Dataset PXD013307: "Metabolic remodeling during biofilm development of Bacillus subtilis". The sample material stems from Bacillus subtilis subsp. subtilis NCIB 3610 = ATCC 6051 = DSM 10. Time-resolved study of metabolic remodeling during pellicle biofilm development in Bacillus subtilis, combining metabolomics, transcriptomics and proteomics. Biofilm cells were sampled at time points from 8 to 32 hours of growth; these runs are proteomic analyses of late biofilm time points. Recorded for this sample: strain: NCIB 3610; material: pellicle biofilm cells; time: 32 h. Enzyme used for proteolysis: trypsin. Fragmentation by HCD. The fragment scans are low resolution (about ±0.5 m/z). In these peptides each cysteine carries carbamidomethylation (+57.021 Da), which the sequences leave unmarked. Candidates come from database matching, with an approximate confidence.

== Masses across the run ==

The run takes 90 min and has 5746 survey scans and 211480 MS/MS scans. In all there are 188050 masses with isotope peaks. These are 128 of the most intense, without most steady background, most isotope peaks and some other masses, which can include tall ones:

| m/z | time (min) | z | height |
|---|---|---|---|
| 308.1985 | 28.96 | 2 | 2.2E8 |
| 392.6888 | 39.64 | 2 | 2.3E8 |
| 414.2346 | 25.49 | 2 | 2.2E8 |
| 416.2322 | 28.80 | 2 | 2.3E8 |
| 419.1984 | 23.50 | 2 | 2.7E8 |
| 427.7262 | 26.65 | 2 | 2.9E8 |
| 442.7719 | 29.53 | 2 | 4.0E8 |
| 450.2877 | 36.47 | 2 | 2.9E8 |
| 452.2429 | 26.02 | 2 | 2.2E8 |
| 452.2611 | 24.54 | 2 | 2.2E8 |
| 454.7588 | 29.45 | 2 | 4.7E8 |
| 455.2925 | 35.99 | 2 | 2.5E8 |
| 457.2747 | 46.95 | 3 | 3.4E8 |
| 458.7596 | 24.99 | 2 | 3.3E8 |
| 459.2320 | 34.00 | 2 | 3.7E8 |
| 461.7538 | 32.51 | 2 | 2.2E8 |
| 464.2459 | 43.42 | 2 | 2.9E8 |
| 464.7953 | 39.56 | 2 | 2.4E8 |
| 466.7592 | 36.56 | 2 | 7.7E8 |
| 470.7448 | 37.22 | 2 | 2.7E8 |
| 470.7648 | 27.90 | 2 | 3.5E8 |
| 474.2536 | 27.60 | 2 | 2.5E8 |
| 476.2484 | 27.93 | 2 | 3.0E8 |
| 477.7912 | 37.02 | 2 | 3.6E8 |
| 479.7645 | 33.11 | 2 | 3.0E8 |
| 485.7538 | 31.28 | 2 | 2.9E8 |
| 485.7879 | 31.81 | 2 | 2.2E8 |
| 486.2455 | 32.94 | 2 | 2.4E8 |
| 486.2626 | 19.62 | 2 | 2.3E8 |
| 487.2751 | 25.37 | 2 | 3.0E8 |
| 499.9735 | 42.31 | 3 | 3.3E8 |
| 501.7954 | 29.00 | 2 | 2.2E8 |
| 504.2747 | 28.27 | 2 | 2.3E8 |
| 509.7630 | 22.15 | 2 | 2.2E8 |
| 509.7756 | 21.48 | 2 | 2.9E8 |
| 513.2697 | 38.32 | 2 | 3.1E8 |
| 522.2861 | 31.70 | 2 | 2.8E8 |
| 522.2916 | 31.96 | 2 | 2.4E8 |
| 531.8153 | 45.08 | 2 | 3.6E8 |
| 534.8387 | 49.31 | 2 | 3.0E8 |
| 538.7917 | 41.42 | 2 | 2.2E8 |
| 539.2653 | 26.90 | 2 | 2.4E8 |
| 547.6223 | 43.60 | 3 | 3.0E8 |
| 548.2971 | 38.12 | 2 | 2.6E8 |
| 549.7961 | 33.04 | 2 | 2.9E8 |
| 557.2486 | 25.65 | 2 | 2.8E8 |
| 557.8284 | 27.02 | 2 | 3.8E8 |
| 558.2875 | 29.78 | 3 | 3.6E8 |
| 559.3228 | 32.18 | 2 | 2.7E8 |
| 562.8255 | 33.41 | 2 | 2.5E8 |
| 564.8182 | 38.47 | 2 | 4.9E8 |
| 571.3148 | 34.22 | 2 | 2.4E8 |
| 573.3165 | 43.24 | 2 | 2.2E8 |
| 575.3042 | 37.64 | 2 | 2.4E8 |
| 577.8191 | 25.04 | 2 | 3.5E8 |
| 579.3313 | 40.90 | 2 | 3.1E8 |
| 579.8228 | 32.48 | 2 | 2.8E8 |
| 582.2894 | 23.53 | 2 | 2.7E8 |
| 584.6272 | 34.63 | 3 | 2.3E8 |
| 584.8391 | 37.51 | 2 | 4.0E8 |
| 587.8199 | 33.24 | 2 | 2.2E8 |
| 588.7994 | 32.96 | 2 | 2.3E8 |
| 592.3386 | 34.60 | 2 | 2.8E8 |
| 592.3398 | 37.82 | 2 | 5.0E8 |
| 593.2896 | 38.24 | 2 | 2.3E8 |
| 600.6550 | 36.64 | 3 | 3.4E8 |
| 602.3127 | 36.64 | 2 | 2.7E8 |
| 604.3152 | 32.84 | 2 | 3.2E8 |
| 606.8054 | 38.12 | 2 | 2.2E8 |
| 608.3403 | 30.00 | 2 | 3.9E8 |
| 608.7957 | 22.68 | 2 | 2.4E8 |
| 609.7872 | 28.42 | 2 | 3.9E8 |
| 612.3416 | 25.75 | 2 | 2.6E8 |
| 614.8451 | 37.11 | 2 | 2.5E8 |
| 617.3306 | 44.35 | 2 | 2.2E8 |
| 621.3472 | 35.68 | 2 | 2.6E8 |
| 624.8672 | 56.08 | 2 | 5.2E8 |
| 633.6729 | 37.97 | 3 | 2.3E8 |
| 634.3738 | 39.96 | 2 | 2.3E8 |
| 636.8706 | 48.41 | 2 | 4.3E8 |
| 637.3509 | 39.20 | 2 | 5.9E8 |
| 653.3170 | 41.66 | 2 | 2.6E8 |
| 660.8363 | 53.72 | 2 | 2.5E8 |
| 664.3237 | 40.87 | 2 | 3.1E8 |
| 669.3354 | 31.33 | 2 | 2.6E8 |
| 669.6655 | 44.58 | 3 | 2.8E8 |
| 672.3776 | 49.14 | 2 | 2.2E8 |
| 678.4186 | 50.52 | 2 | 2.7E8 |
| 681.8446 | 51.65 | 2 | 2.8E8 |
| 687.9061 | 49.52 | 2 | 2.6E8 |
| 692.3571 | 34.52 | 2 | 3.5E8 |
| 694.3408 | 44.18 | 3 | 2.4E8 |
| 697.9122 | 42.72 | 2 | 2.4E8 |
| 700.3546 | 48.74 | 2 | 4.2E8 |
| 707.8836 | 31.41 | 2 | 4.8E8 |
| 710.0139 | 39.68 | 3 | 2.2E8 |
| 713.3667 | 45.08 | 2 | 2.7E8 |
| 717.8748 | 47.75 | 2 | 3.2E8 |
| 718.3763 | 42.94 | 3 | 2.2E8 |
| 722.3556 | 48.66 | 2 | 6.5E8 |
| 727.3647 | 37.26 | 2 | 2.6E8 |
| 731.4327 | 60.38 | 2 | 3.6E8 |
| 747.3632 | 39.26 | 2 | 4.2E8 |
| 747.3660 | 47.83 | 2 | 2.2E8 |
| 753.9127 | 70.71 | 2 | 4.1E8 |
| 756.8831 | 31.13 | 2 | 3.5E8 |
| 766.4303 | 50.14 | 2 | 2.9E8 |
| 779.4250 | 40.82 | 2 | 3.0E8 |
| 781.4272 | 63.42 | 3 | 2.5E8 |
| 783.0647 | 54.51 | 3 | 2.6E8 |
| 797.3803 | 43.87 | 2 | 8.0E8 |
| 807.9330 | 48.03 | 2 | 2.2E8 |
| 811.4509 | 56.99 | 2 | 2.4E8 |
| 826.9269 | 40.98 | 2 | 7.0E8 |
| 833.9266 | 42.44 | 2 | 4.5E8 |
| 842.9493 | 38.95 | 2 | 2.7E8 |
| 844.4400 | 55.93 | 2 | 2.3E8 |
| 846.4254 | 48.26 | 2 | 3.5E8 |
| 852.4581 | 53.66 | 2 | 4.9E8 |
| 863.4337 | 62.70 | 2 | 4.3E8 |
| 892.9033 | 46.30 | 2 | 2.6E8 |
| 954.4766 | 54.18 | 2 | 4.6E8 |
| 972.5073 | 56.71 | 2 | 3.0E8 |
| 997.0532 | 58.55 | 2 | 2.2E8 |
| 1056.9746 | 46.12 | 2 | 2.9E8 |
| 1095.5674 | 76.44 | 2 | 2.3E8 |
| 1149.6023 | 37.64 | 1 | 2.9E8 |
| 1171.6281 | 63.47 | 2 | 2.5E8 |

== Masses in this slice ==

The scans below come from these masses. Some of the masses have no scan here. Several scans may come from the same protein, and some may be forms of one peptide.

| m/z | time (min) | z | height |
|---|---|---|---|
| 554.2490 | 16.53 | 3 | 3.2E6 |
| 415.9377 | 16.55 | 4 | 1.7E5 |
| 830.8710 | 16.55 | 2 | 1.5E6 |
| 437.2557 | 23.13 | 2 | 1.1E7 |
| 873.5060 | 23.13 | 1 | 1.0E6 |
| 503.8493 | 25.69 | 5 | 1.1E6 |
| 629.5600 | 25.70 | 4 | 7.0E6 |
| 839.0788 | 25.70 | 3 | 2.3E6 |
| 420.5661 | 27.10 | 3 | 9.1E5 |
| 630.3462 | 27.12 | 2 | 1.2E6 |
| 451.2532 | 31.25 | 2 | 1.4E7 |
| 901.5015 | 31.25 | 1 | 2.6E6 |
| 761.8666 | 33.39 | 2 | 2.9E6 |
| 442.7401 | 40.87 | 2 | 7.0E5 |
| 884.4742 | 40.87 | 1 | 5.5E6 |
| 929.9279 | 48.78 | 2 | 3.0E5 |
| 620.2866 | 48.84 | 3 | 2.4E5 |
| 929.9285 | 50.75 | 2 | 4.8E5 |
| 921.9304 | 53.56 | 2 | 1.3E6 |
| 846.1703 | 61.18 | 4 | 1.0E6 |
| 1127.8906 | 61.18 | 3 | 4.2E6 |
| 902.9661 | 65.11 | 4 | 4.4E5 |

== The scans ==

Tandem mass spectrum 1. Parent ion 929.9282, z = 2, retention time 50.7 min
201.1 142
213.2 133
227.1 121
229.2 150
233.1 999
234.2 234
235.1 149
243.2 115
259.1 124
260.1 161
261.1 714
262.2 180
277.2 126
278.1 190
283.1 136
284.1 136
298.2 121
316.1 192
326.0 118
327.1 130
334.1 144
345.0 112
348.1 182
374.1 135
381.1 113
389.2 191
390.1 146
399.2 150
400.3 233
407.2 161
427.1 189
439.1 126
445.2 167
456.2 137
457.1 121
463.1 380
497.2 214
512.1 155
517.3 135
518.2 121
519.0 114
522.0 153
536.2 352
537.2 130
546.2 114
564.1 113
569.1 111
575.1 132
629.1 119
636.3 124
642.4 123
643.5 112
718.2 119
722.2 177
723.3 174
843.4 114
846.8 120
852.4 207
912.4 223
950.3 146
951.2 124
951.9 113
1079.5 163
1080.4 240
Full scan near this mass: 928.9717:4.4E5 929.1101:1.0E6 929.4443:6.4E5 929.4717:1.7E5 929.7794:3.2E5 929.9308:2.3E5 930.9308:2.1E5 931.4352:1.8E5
Potential peptides:
  M[Oxidation]LSDLGFEVESVEEMK (prob. 99%)
Protein: Biotin synthase (bioB, P53557)
Marked peaks: 233.1 a2; 260.1 y2-H2O; 261.1 b2; 278.1 y2; 348.1 b3; 389.2 y3-H2O; 407.2 y3; 445.2 b4-H2O; 463.1 b4; 536.2 y4; 537.2 y4 isotope; 642.4 y11++; 722.2 y6; 950.3 y8; 1079.5 y9

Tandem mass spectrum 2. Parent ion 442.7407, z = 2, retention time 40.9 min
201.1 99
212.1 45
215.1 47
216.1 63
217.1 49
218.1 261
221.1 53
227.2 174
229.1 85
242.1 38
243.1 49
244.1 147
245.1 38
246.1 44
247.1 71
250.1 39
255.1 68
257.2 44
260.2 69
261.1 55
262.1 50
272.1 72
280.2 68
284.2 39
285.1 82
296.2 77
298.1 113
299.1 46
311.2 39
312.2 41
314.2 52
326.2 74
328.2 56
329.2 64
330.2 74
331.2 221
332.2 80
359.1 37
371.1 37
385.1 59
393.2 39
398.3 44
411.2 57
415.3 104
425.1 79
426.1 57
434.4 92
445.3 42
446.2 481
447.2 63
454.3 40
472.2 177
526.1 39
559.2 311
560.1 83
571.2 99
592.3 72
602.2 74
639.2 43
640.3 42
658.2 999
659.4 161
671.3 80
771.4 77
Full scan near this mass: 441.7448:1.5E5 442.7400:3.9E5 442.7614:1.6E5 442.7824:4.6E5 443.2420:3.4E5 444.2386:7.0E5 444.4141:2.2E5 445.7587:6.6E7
Potential peptides:
  [Gln->pyro-Glu]-QDVIDIAK (prob. 99%)
Protein: Biotin synthase (bioB, P53557)
Marked peaks: 201.1 y2-NH3; 218.1 y2; 227.2 b2; 298.1 a3; 314.2 y3-NH3; 326.2 b3; 331.2 y3; 446.2 y4; 447.2 y4 isotope; 559.2 y5; 560.1 y5 isotope; 658.2 y6; 659.4 y6 isotope

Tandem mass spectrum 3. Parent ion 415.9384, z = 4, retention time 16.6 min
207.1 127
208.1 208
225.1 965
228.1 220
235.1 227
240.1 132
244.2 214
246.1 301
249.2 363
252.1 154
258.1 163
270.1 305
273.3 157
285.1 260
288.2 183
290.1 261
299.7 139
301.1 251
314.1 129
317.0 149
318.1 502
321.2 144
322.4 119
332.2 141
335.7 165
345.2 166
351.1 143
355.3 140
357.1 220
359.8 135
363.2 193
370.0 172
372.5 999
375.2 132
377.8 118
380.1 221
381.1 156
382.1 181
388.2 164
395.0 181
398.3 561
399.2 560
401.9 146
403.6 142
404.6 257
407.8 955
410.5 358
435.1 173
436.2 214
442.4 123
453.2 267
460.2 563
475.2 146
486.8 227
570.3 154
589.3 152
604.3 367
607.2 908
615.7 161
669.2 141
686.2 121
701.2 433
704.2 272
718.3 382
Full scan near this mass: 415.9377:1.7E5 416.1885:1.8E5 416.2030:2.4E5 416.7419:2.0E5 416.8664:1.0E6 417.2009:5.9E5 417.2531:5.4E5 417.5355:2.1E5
Potential peptides:
  NHSNITTSHTYDDR (prob. 90%)
Protein: Biotin synthase (bioB, P53557)
Marked peaks: 252.1 b2; 290.1 y2; 321.2 b3-H2O; 453.2 b4; 669.2 y5; 686.2 b12++

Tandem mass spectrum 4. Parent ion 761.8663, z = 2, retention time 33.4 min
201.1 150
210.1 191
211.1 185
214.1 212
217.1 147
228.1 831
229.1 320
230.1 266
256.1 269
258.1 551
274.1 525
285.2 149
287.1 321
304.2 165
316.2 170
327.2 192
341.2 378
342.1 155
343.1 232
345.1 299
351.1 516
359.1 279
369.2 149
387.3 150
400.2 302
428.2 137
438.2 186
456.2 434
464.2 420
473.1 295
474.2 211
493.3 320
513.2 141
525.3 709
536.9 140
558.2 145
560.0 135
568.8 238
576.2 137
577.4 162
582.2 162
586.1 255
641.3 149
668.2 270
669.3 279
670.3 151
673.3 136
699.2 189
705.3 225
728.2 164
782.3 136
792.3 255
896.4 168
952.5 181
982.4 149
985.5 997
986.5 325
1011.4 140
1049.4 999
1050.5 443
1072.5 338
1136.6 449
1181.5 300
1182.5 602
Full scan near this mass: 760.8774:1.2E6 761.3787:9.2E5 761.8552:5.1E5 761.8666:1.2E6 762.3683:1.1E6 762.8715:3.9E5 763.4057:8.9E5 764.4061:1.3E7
Potential peptides:
  ESGLSPCSGAIIGM[Oxidation]K (prob. 99%)
Protein: Biotin synthase (bioB, P53557)
Marked peaks: 217.1 b2; 256.1 b3-H2O; 274.1 b3; 351.1 y3; 359.1 a4; 369.2 b4-H2O; 387.3 b4; 456.2 b5-H2O; 464.2 y4; 474.2 b5; 525.3 y10++; 568.8 y11++; 577.4 y5; 705.3 y7; 792.3 y8; 952.5 y9; 1049.4 y10; 1050.5 y10 isotope; 1136.6 y11

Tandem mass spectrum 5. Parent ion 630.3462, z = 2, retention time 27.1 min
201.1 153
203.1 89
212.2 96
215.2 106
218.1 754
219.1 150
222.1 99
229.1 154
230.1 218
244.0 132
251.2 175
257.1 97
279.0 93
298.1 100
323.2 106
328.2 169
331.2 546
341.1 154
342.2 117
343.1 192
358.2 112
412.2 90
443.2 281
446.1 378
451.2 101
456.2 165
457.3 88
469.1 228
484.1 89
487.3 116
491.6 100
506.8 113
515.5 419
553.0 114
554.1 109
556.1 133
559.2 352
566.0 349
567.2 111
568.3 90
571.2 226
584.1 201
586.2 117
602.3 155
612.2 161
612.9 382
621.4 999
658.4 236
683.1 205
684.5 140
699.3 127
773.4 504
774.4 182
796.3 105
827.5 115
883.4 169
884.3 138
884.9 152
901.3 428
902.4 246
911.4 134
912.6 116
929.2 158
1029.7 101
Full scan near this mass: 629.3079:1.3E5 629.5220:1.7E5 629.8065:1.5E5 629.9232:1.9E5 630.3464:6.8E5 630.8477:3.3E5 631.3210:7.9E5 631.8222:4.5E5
Compared with scan 2, this peptide measures about 375.21 Da heavier. Shared peaks include scan 2's y2, y3, y4, y5 and y6. Moved by the same mass: that scan's b2 to 602.3 (b5 here).
Potential peptides:
  ETKQDVIDIAK (prob. 99%)
Protein: Biotin synthase (bioB, P53557)
Marked peaks: 201.1 y2-NH3; 203.1 a2; 218.1 y2; 331.2 y3; 341.1 b3-H2O; 446.1 y4; 451.2 y8++; 469.1 b4-H2O; 487.3 b4; 515.5 y9++; 559.2 y5; 566.0 y10++; 602.3 b5; 621.4 parent-H2O++; 658.4 y6; 773.4 y7; 774.4 y7 isotope; 796.3 b7-H2O; 883.4 y8-H2O; 901.3 y8; 902.4 y8 isotope; 911.4 b8-H2O; 1029.7 y9

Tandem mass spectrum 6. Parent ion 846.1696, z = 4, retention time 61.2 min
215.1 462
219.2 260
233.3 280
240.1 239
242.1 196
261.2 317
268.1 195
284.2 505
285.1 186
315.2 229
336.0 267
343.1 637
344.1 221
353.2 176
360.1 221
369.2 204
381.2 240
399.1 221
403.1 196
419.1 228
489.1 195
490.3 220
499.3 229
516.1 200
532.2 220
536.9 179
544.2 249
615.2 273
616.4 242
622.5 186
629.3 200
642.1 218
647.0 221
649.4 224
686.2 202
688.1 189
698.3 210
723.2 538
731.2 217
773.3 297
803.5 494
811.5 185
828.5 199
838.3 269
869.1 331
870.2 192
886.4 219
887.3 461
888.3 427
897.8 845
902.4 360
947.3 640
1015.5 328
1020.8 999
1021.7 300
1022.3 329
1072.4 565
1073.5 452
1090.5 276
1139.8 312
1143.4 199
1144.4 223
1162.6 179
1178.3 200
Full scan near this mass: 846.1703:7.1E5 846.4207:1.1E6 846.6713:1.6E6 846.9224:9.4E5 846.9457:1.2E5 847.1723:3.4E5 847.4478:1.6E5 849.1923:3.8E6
Potential peptides:
  TLQPLGLYAANSIFVGDYLTTAGQEETEDHK (prob. 99%)
Protein: Biotin synthase (bioB, P53557)
Marked peaks: 215.1 b2; 284.2 y2; 315.2 a3 or y5++; 343.1 b3; 381.2 y3-H2O; 399.1 y3; 536.9 y9++; 629.3 y5; 723.2 b7; 811.5 y14++; 869.1 y15++; 886.4 b8; 887.3 y7; 897.8 y16++; 947.3 y17++; 1015.5 y8; 1020.8 y18++; 1072.4 y9; 1073.5 y9 isotope; 1143.4 y10

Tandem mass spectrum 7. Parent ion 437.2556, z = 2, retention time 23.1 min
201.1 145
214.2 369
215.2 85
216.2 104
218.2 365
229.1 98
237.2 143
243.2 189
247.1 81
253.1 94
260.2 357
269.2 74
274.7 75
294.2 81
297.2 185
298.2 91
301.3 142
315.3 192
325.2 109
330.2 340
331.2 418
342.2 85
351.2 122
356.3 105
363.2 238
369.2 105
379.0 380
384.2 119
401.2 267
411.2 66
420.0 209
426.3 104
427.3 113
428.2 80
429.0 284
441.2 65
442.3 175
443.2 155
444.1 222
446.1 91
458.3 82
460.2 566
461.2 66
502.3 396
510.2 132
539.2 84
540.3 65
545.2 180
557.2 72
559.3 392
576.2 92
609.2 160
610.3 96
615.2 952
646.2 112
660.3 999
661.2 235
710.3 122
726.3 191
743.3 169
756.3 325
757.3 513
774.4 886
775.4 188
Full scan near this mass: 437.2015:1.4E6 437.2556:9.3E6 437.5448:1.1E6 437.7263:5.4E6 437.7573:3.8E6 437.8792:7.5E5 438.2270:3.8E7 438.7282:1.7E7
Potential peptides:
  VNTVEIAK (prob. 99%)
Protein: Biotin synthase (bioB, P53557)
Marked peaks: 201.1 y2-NH3; 214.2 b2; 218.2 y2; 297.2 b3-H2O; 315.3 b3; 331.2 y3; 460.2 y4; 461.2 y4 isotope; 559.3 y5; 660.3 y6; 661.2 y6 isotope; 710.3 b7-NH3; 774.4 y7; 775.4 y7 isotope

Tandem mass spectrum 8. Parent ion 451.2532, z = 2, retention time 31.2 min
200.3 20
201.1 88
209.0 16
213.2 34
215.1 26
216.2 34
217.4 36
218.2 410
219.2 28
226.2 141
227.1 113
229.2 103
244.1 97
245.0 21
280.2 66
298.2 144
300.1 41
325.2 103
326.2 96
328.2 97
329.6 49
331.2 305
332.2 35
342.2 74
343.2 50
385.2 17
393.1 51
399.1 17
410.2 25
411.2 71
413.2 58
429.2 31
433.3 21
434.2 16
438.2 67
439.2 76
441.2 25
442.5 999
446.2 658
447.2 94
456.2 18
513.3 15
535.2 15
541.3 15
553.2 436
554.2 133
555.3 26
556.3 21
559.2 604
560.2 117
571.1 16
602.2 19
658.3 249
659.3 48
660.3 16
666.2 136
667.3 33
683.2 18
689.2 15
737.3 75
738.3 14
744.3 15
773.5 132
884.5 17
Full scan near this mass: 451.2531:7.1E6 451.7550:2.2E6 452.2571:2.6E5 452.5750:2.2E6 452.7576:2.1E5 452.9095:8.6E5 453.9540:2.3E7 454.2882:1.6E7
Compared with scan 2, this peptide measures about 17.02 Da heavier. Recurring here: that scan's y2, y3, y4, y5 and y6. Moved by the same mass: scan 2's b2 to 244.1.
Potential peptides:
  QDVIDIAK (prob. 99%)
Protein: Biotin synthase (bioB, P53557)
Marked peaks: 201.1 y2-NH3; 216.2 a2; 218.2 y2; 226.2 b2-H2O; 244.1 b2; 280.2 y5++; 325.2 b3-H2O; 331.2 y3; 429.2 y4-NH3; 438.2 b4-H2O; 439.2 b4-NH3; 442.5 parent-H2O++; 446.2 y4; 447.2 y4 isotope; 553.2 b5-H2O; 559.2 y5; 560.2 y5 isotope; 658.3 y6; 659.3 y6 isotope; 666.2 b6-H2O; 737.3 b7-H2O; 773.5 y7

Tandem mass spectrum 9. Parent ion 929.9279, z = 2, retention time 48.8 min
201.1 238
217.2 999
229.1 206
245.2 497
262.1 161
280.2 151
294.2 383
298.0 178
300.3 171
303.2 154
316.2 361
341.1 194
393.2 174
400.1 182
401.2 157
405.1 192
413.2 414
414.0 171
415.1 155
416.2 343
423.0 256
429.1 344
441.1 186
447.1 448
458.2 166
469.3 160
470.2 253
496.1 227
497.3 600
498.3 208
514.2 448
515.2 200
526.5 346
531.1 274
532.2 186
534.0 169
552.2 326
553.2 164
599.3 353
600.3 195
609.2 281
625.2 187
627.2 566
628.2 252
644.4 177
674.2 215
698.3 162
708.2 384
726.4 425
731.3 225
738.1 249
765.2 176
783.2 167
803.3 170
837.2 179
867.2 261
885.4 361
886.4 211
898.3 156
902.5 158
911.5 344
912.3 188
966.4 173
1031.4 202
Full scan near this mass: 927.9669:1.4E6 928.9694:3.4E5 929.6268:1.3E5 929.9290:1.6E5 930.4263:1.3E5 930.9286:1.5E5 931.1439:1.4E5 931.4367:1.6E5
Potential peptides:
  MLSDLGFEVESVEEM[Oxidation]K (prob. 99%)
Protein: Biotin synthase (bioB, P53557)
Marked peaks: 217.2 a2; 245.2 b2; 294.2 y2; 405.1 y3-H2O; 423.0 y3; 429.1 b4-H2O; 447.1 b4; 552.2 y4; 599.3 b6-H2O; 867.2 y7; 966.4 y8

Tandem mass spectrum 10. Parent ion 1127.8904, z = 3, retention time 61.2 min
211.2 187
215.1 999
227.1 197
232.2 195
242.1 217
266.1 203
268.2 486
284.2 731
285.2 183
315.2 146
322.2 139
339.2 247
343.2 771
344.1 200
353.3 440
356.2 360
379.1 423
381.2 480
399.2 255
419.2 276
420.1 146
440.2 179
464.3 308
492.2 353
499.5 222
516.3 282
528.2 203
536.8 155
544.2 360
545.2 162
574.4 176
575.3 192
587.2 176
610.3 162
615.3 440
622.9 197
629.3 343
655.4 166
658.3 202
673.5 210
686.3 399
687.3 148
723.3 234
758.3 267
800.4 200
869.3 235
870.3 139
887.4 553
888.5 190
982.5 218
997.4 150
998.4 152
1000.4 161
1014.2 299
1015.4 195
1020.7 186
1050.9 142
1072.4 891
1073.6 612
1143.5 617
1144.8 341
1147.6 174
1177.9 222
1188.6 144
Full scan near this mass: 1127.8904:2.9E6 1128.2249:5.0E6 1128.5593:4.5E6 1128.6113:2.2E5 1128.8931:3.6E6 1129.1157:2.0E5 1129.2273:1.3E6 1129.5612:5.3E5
The same neutral mass as scan 6, at another charge and at about the same time. Recurring here: that scan's y3, y5, y7, y8, y9, y9++, y10 and y18++.
Potential peptides:
  TLQPLGLYAANSIFVGDYLTTAGQEETEDHK (prob. 99%)
Protein: Biotin synthase (bioB, P53557)
Marked peaks: 215.1 b2; 266.1 y2-H2O; 284.2 y2; 315.2 a3 or y5++; 343.2 b3; 399.2 y3; 440.2 b4; 528.2 y4; 536.8 y9++; 610.3 b6; 622.9 y11++; 629.3 y5; 673.5 y12++; 723.3 b7; 758.3 y6; 869.3 y7-H2O or y15++; 887.4 y7; 888.5 y7 isotope; 997.4 y8-H2O; 998.4 y8-NH3; 1015.4 y8; 1020.7 y18++; 1072.4 y9; 1073.6 y9 isotope; 1143.5 y10

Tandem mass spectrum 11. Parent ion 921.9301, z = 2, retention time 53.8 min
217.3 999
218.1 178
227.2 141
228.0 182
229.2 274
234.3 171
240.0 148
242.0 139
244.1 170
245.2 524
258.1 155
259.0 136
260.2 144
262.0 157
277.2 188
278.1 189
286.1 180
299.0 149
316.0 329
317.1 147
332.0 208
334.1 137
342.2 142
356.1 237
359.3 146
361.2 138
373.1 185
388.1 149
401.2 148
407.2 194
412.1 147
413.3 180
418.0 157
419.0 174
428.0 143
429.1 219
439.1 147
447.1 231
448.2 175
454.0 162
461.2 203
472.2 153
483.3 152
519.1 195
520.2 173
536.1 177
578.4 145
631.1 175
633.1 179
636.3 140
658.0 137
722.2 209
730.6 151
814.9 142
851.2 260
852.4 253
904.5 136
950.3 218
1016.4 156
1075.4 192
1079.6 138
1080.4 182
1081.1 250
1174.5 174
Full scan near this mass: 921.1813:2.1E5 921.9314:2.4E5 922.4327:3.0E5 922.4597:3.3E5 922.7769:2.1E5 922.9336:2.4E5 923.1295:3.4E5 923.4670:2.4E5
Compared with scan 9, the neutral mass is about 16.00 Da lighter. Shared peaks include that scan's b2 and b4. Moved by the same mass: scan 9's y2 to 278.1, y3 to 407.2, y4 to 536.1, y7 to 851.2, y8 to 950.3.
Potential peptides:
  MLSDLGFEVESVEEMK (prob. 99%)
Protein: Biotin synthase (bioB, P53557)
Marked peaks: 217.3 a2; 245.2 b2; 278.1 y2; 332.0 b3; 407.2 y3; 429.1 b4-H2O; 447.1 b4; 536.1 y4; 722.2 y6; 851.2 y7; 950.3 y8

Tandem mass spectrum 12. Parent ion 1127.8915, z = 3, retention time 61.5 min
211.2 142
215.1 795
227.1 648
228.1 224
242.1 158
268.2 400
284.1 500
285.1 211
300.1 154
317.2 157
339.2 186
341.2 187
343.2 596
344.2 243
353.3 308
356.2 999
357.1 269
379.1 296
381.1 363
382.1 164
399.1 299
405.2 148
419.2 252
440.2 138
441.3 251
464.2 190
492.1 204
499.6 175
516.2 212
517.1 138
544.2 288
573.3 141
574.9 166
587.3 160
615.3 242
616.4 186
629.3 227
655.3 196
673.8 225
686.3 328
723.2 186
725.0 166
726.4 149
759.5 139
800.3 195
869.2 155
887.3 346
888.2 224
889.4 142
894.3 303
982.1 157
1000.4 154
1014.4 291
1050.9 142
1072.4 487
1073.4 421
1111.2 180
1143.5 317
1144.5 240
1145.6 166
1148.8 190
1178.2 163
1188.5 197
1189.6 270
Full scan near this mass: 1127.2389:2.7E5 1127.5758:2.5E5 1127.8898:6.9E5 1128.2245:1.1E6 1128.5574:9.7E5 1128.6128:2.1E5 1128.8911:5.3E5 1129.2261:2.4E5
The same precursor as scan 10 and at about the same time. Recurring here: that scan's b3, b4, y2, y3, y5, y7, y9 and y10.
Potential peptides:
  TLQPLGLYAANSIFVGDYLTTAGQEETEDHK (prob. 90%)
Protein: Biotin synthase (bioB, P53557)
Marked peaks: 215.1 b2; 284.1 y2; 343.2 b3; 381.1 y3-H2O; 399.1 y3; 440.2 b4; 629.3 y5; 887.3 y7; 888.2 y7 isotope; 1072.4 y9; 1073.4 y9 isotope; 1111.2 b21-H2O++; 1143.5 y10; 1144.5 y10 isotope

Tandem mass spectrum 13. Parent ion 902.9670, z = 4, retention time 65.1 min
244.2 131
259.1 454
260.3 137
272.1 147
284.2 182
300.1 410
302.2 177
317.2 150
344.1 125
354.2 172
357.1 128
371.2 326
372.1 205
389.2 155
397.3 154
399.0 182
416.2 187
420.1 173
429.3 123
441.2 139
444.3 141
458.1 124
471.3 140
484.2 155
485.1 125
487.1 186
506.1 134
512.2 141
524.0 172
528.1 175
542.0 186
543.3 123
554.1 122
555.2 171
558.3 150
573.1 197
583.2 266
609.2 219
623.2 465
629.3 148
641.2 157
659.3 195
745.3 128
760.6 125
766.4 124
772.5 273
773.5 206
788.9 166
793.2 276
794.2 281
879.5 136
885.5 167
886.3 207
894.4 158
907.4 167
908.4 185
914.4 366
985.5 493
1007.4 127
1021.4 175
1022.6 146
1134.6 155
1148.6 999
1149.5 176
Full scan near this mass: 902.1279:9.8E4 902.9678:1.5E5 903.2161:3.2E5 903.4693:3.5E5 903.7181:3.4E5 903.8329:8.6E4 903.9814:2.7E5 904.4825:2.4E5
Potential peptides:
  ALDADSIPVNFLHAIDGTPLEGVNELNPLYCLK (prob. 90%)
Protein: Biotin synthase (bioB, P53557)
Marked peaks: 272.1 a3; 300.1 b3; 371.2 b4; 397.3 y6++; 420.1 y3; 555.2 b6-H2O; 573.1 b6; 583.2 y4; 793.2 y6; 907.4 y7

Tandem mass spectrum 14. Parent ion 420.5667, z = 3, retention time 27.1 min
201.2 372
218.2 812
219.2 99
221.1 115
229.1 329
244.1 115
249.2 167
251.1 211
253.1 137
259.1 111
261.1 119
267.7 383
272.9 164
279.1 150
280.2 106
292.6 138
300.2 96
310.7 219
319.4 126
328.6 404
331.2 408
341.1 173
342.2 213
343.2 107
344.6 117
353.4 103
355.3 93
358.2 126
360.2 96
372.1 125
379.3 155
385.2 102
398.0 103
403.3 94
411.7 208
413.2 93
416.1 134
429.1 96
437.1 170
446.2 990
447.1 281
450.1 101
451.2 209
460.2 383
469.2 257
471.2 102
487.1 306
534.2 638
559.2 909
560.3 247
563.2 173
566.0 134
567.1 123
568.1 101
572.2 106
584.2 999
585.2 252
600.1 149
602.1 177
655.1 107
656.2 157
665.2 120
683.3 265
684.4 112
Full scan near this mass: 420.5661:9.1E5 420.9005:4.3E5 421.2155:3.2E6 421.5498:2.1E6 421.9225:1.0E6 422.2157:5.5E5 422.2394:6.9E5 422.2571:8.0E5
Same neutral mass as scan 5, in a different charge state and at about the same time. Recurring here: scan 5's b4, b5, y2, y3, y4, y5, y8++ and y10++.
Potential peptides:
  ETKQDVIDIAK (prob. 99%)
Protein: Biotin synthase (bioB, P53557)
Marked peaks: 218.2 y2; 331.2 y3; 446.2 y4; 447.1 y4 isotope; 451.2 y8++; 469.2 b4-H2O; 487.1 b4; 559.2 y5; 560.3 y5 isotope; 566.0 y10++; 602.1 b5

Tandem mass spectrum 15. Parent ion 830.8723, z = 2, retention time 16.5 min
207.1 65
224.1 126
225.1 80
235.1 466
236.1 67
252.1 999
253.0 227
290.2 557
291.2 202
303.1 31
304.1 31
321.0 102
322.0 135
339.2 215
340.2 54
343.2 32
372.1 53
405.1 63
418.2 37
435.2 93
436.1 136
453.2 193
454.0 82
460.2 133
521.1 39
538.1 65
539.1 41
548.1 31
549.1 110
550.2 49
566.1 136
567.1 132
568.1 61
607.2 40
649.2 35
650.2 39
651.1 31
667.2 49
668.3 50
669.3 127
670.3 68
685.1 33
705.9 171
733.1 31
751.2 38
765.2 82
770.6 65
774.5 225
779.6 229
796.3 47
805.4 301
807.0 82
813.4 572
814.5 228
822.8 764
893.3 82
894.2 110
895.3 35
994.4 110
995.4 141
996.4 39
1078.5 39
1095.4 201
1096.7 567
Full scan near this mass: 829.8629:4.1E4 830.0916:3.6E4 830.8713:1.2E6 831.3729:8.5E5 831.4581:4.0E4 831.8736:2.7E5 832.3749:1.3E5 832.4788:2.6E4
Same neutral mass as scan 3, at another charge and at about the same time. The peaks in common include that scan's b2, b4, y2 and y5.
Potential peptides:
  NHSNITTSHTYDDR (prob. 99%)
Protein: Biotin synthase (bioB, P53557)
Marked peaks: 224.1 a2; 235.1 b2-NH3; 252.1 b2; 290.2 y2; 321.0 b3-H2O; 322.0 b3-NH3; 339.2 b3; 405.1 y3; 435.2 b4-H2O; 436.1 b4-NH3; 453.2 b4; 649.2 b6-H2O; 650.2 b6-NH3; 667.2 b6; 669.3 y5; 670.3 y5 isotope; 822.8 parent-NH3++; 893.3 y7; 994.4 y8; 1078.5 y9-NH3; 1095.4 y9

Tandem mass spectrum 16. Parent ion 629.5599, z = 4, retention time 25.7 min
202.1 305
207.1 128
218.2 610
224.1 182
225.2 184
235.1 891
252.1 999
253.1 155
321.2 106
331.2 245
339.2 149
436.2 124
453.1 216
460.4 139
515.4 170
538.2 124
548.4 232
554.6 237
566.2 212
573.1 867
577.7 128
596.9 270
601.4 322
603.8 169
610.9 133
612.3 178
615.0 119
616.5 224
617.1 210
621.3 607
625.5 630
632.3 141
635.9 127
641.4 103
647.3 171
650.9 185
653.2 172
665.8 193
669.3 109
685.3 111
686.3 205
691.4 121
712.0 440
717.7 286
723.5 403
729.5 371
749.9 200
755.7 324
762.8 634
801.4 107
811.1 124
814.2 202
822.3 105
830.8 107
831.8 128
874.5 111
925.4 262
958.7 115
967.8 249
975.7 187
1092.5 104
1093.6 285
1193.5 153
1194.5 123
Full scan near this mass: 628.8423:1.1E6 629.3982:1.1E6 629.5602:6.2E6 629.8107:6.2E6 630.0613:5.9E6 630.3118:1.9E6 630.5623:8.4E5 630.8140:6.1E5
Against scan 15, the neutral mass is about 854.48 Da heavier. The peaks in common include that scan's b2, b3 and b4.
Potential peptides:
  NHSNITTSHTYDDRVNTVEIAK (prob. 99%)
Protein: Biotin synthase (bioB, P53557)
Marked peaks: 218.2 y2; 224.1 a2; 235.1 b2-NH3; 252.1 b2; 321.2 b3-H2O; 331.2 y3; 339.2 b3; 436.2 b4-NH3; 453.1 b4; 460.4 y4; 515.4 y9++; 554.6 y14+++; 566.2 b5; 573.1 y10++; 686.3 b12++ or b18+++; 712.0 y12++; 755.7 y20+++; 762.8 y13++; 830.8 y14++; 874.5 y15++; 975.7 y17++; 1093.6 b10

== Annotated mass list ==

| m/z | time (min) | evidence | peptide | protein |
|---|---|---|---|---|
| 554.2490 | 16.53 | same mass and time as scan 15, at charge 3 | NHSNITTSHTYDDR | bioB |
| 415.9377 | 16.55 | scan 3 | NHSNITTSHTYDDR | bioB |
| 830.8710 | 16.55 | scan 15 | NHSNITTSHTYDDR | bioB |
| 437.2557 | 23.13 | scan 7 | VNTVEIAK | bioB |
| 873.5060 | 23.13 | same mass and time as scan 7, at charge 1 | VNTVEIAK | bioB |
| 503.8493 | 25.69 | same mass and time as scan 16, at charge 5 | NHSNITTSHTYDDRVNTVEIAK | bioB |
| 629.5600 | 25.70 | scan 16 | NHSNITTSHTYDDRVNTVEIAK | bioB |
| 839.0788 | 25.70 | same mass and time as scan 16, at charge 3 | NHSNITTSHTYDDRVNTVEIAK | bioB |
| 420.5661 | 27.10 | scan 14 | ETKQDVIDIAK | bioB |
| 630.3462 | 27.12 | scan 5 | ETKQDVIDIAK | bioB |
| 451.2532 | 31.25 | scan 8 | QDVIDIAK | bioB |
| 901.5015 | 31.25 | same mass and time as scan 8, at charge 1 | QDVIDIAK | bioB |
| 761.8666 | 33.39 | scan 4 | ESGLSPCSGAIIGM[Oxidation]K | bioB |
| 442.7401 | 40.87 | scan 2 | [Gln->pyro-Glu]-QDVIDIAK | bioB |
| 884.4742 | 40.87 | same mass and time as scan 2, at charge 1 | [Gln->pyro-Glu]-QDVIDIAK | bioB |
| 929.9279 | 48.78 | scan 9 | MLSDLGFEVESVEEM[Oxidation]K | bioB |
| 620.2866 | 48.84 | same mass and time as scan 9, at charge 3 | MLSDLGFEVESVEEM[Oxidation]K | bioB |
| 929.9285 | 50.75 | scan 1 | M[Oxidation]LSDLGFEVESVEEMK | bioB |
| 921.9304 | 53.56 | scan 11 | MLSDLGFEVESVEEMK | bioB |
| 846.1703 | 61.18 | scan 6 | TLQPLGLYAANSIFVGDYLTTAGQEETEDHK | bioB |
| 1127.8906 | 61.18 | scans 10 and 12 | TLQPLGLYAANSIFVGDYLTTAGQEETEDHK | bioB |
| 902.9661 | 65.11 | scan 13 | ALDADSIPVNFLHAIDGTPLEGVNELNPLYCLK | bioB |

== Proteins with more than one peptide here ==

- Scans 1, 2, 3, 4, 5, 6, 7, 8, 9, 10, 11, 12, 13, 14, 15 and 16: 9 peptides of Biotin synthase (bioB, P53557). These scans cover residues 173-220, 224-256 and 282-328 of its 335 residues.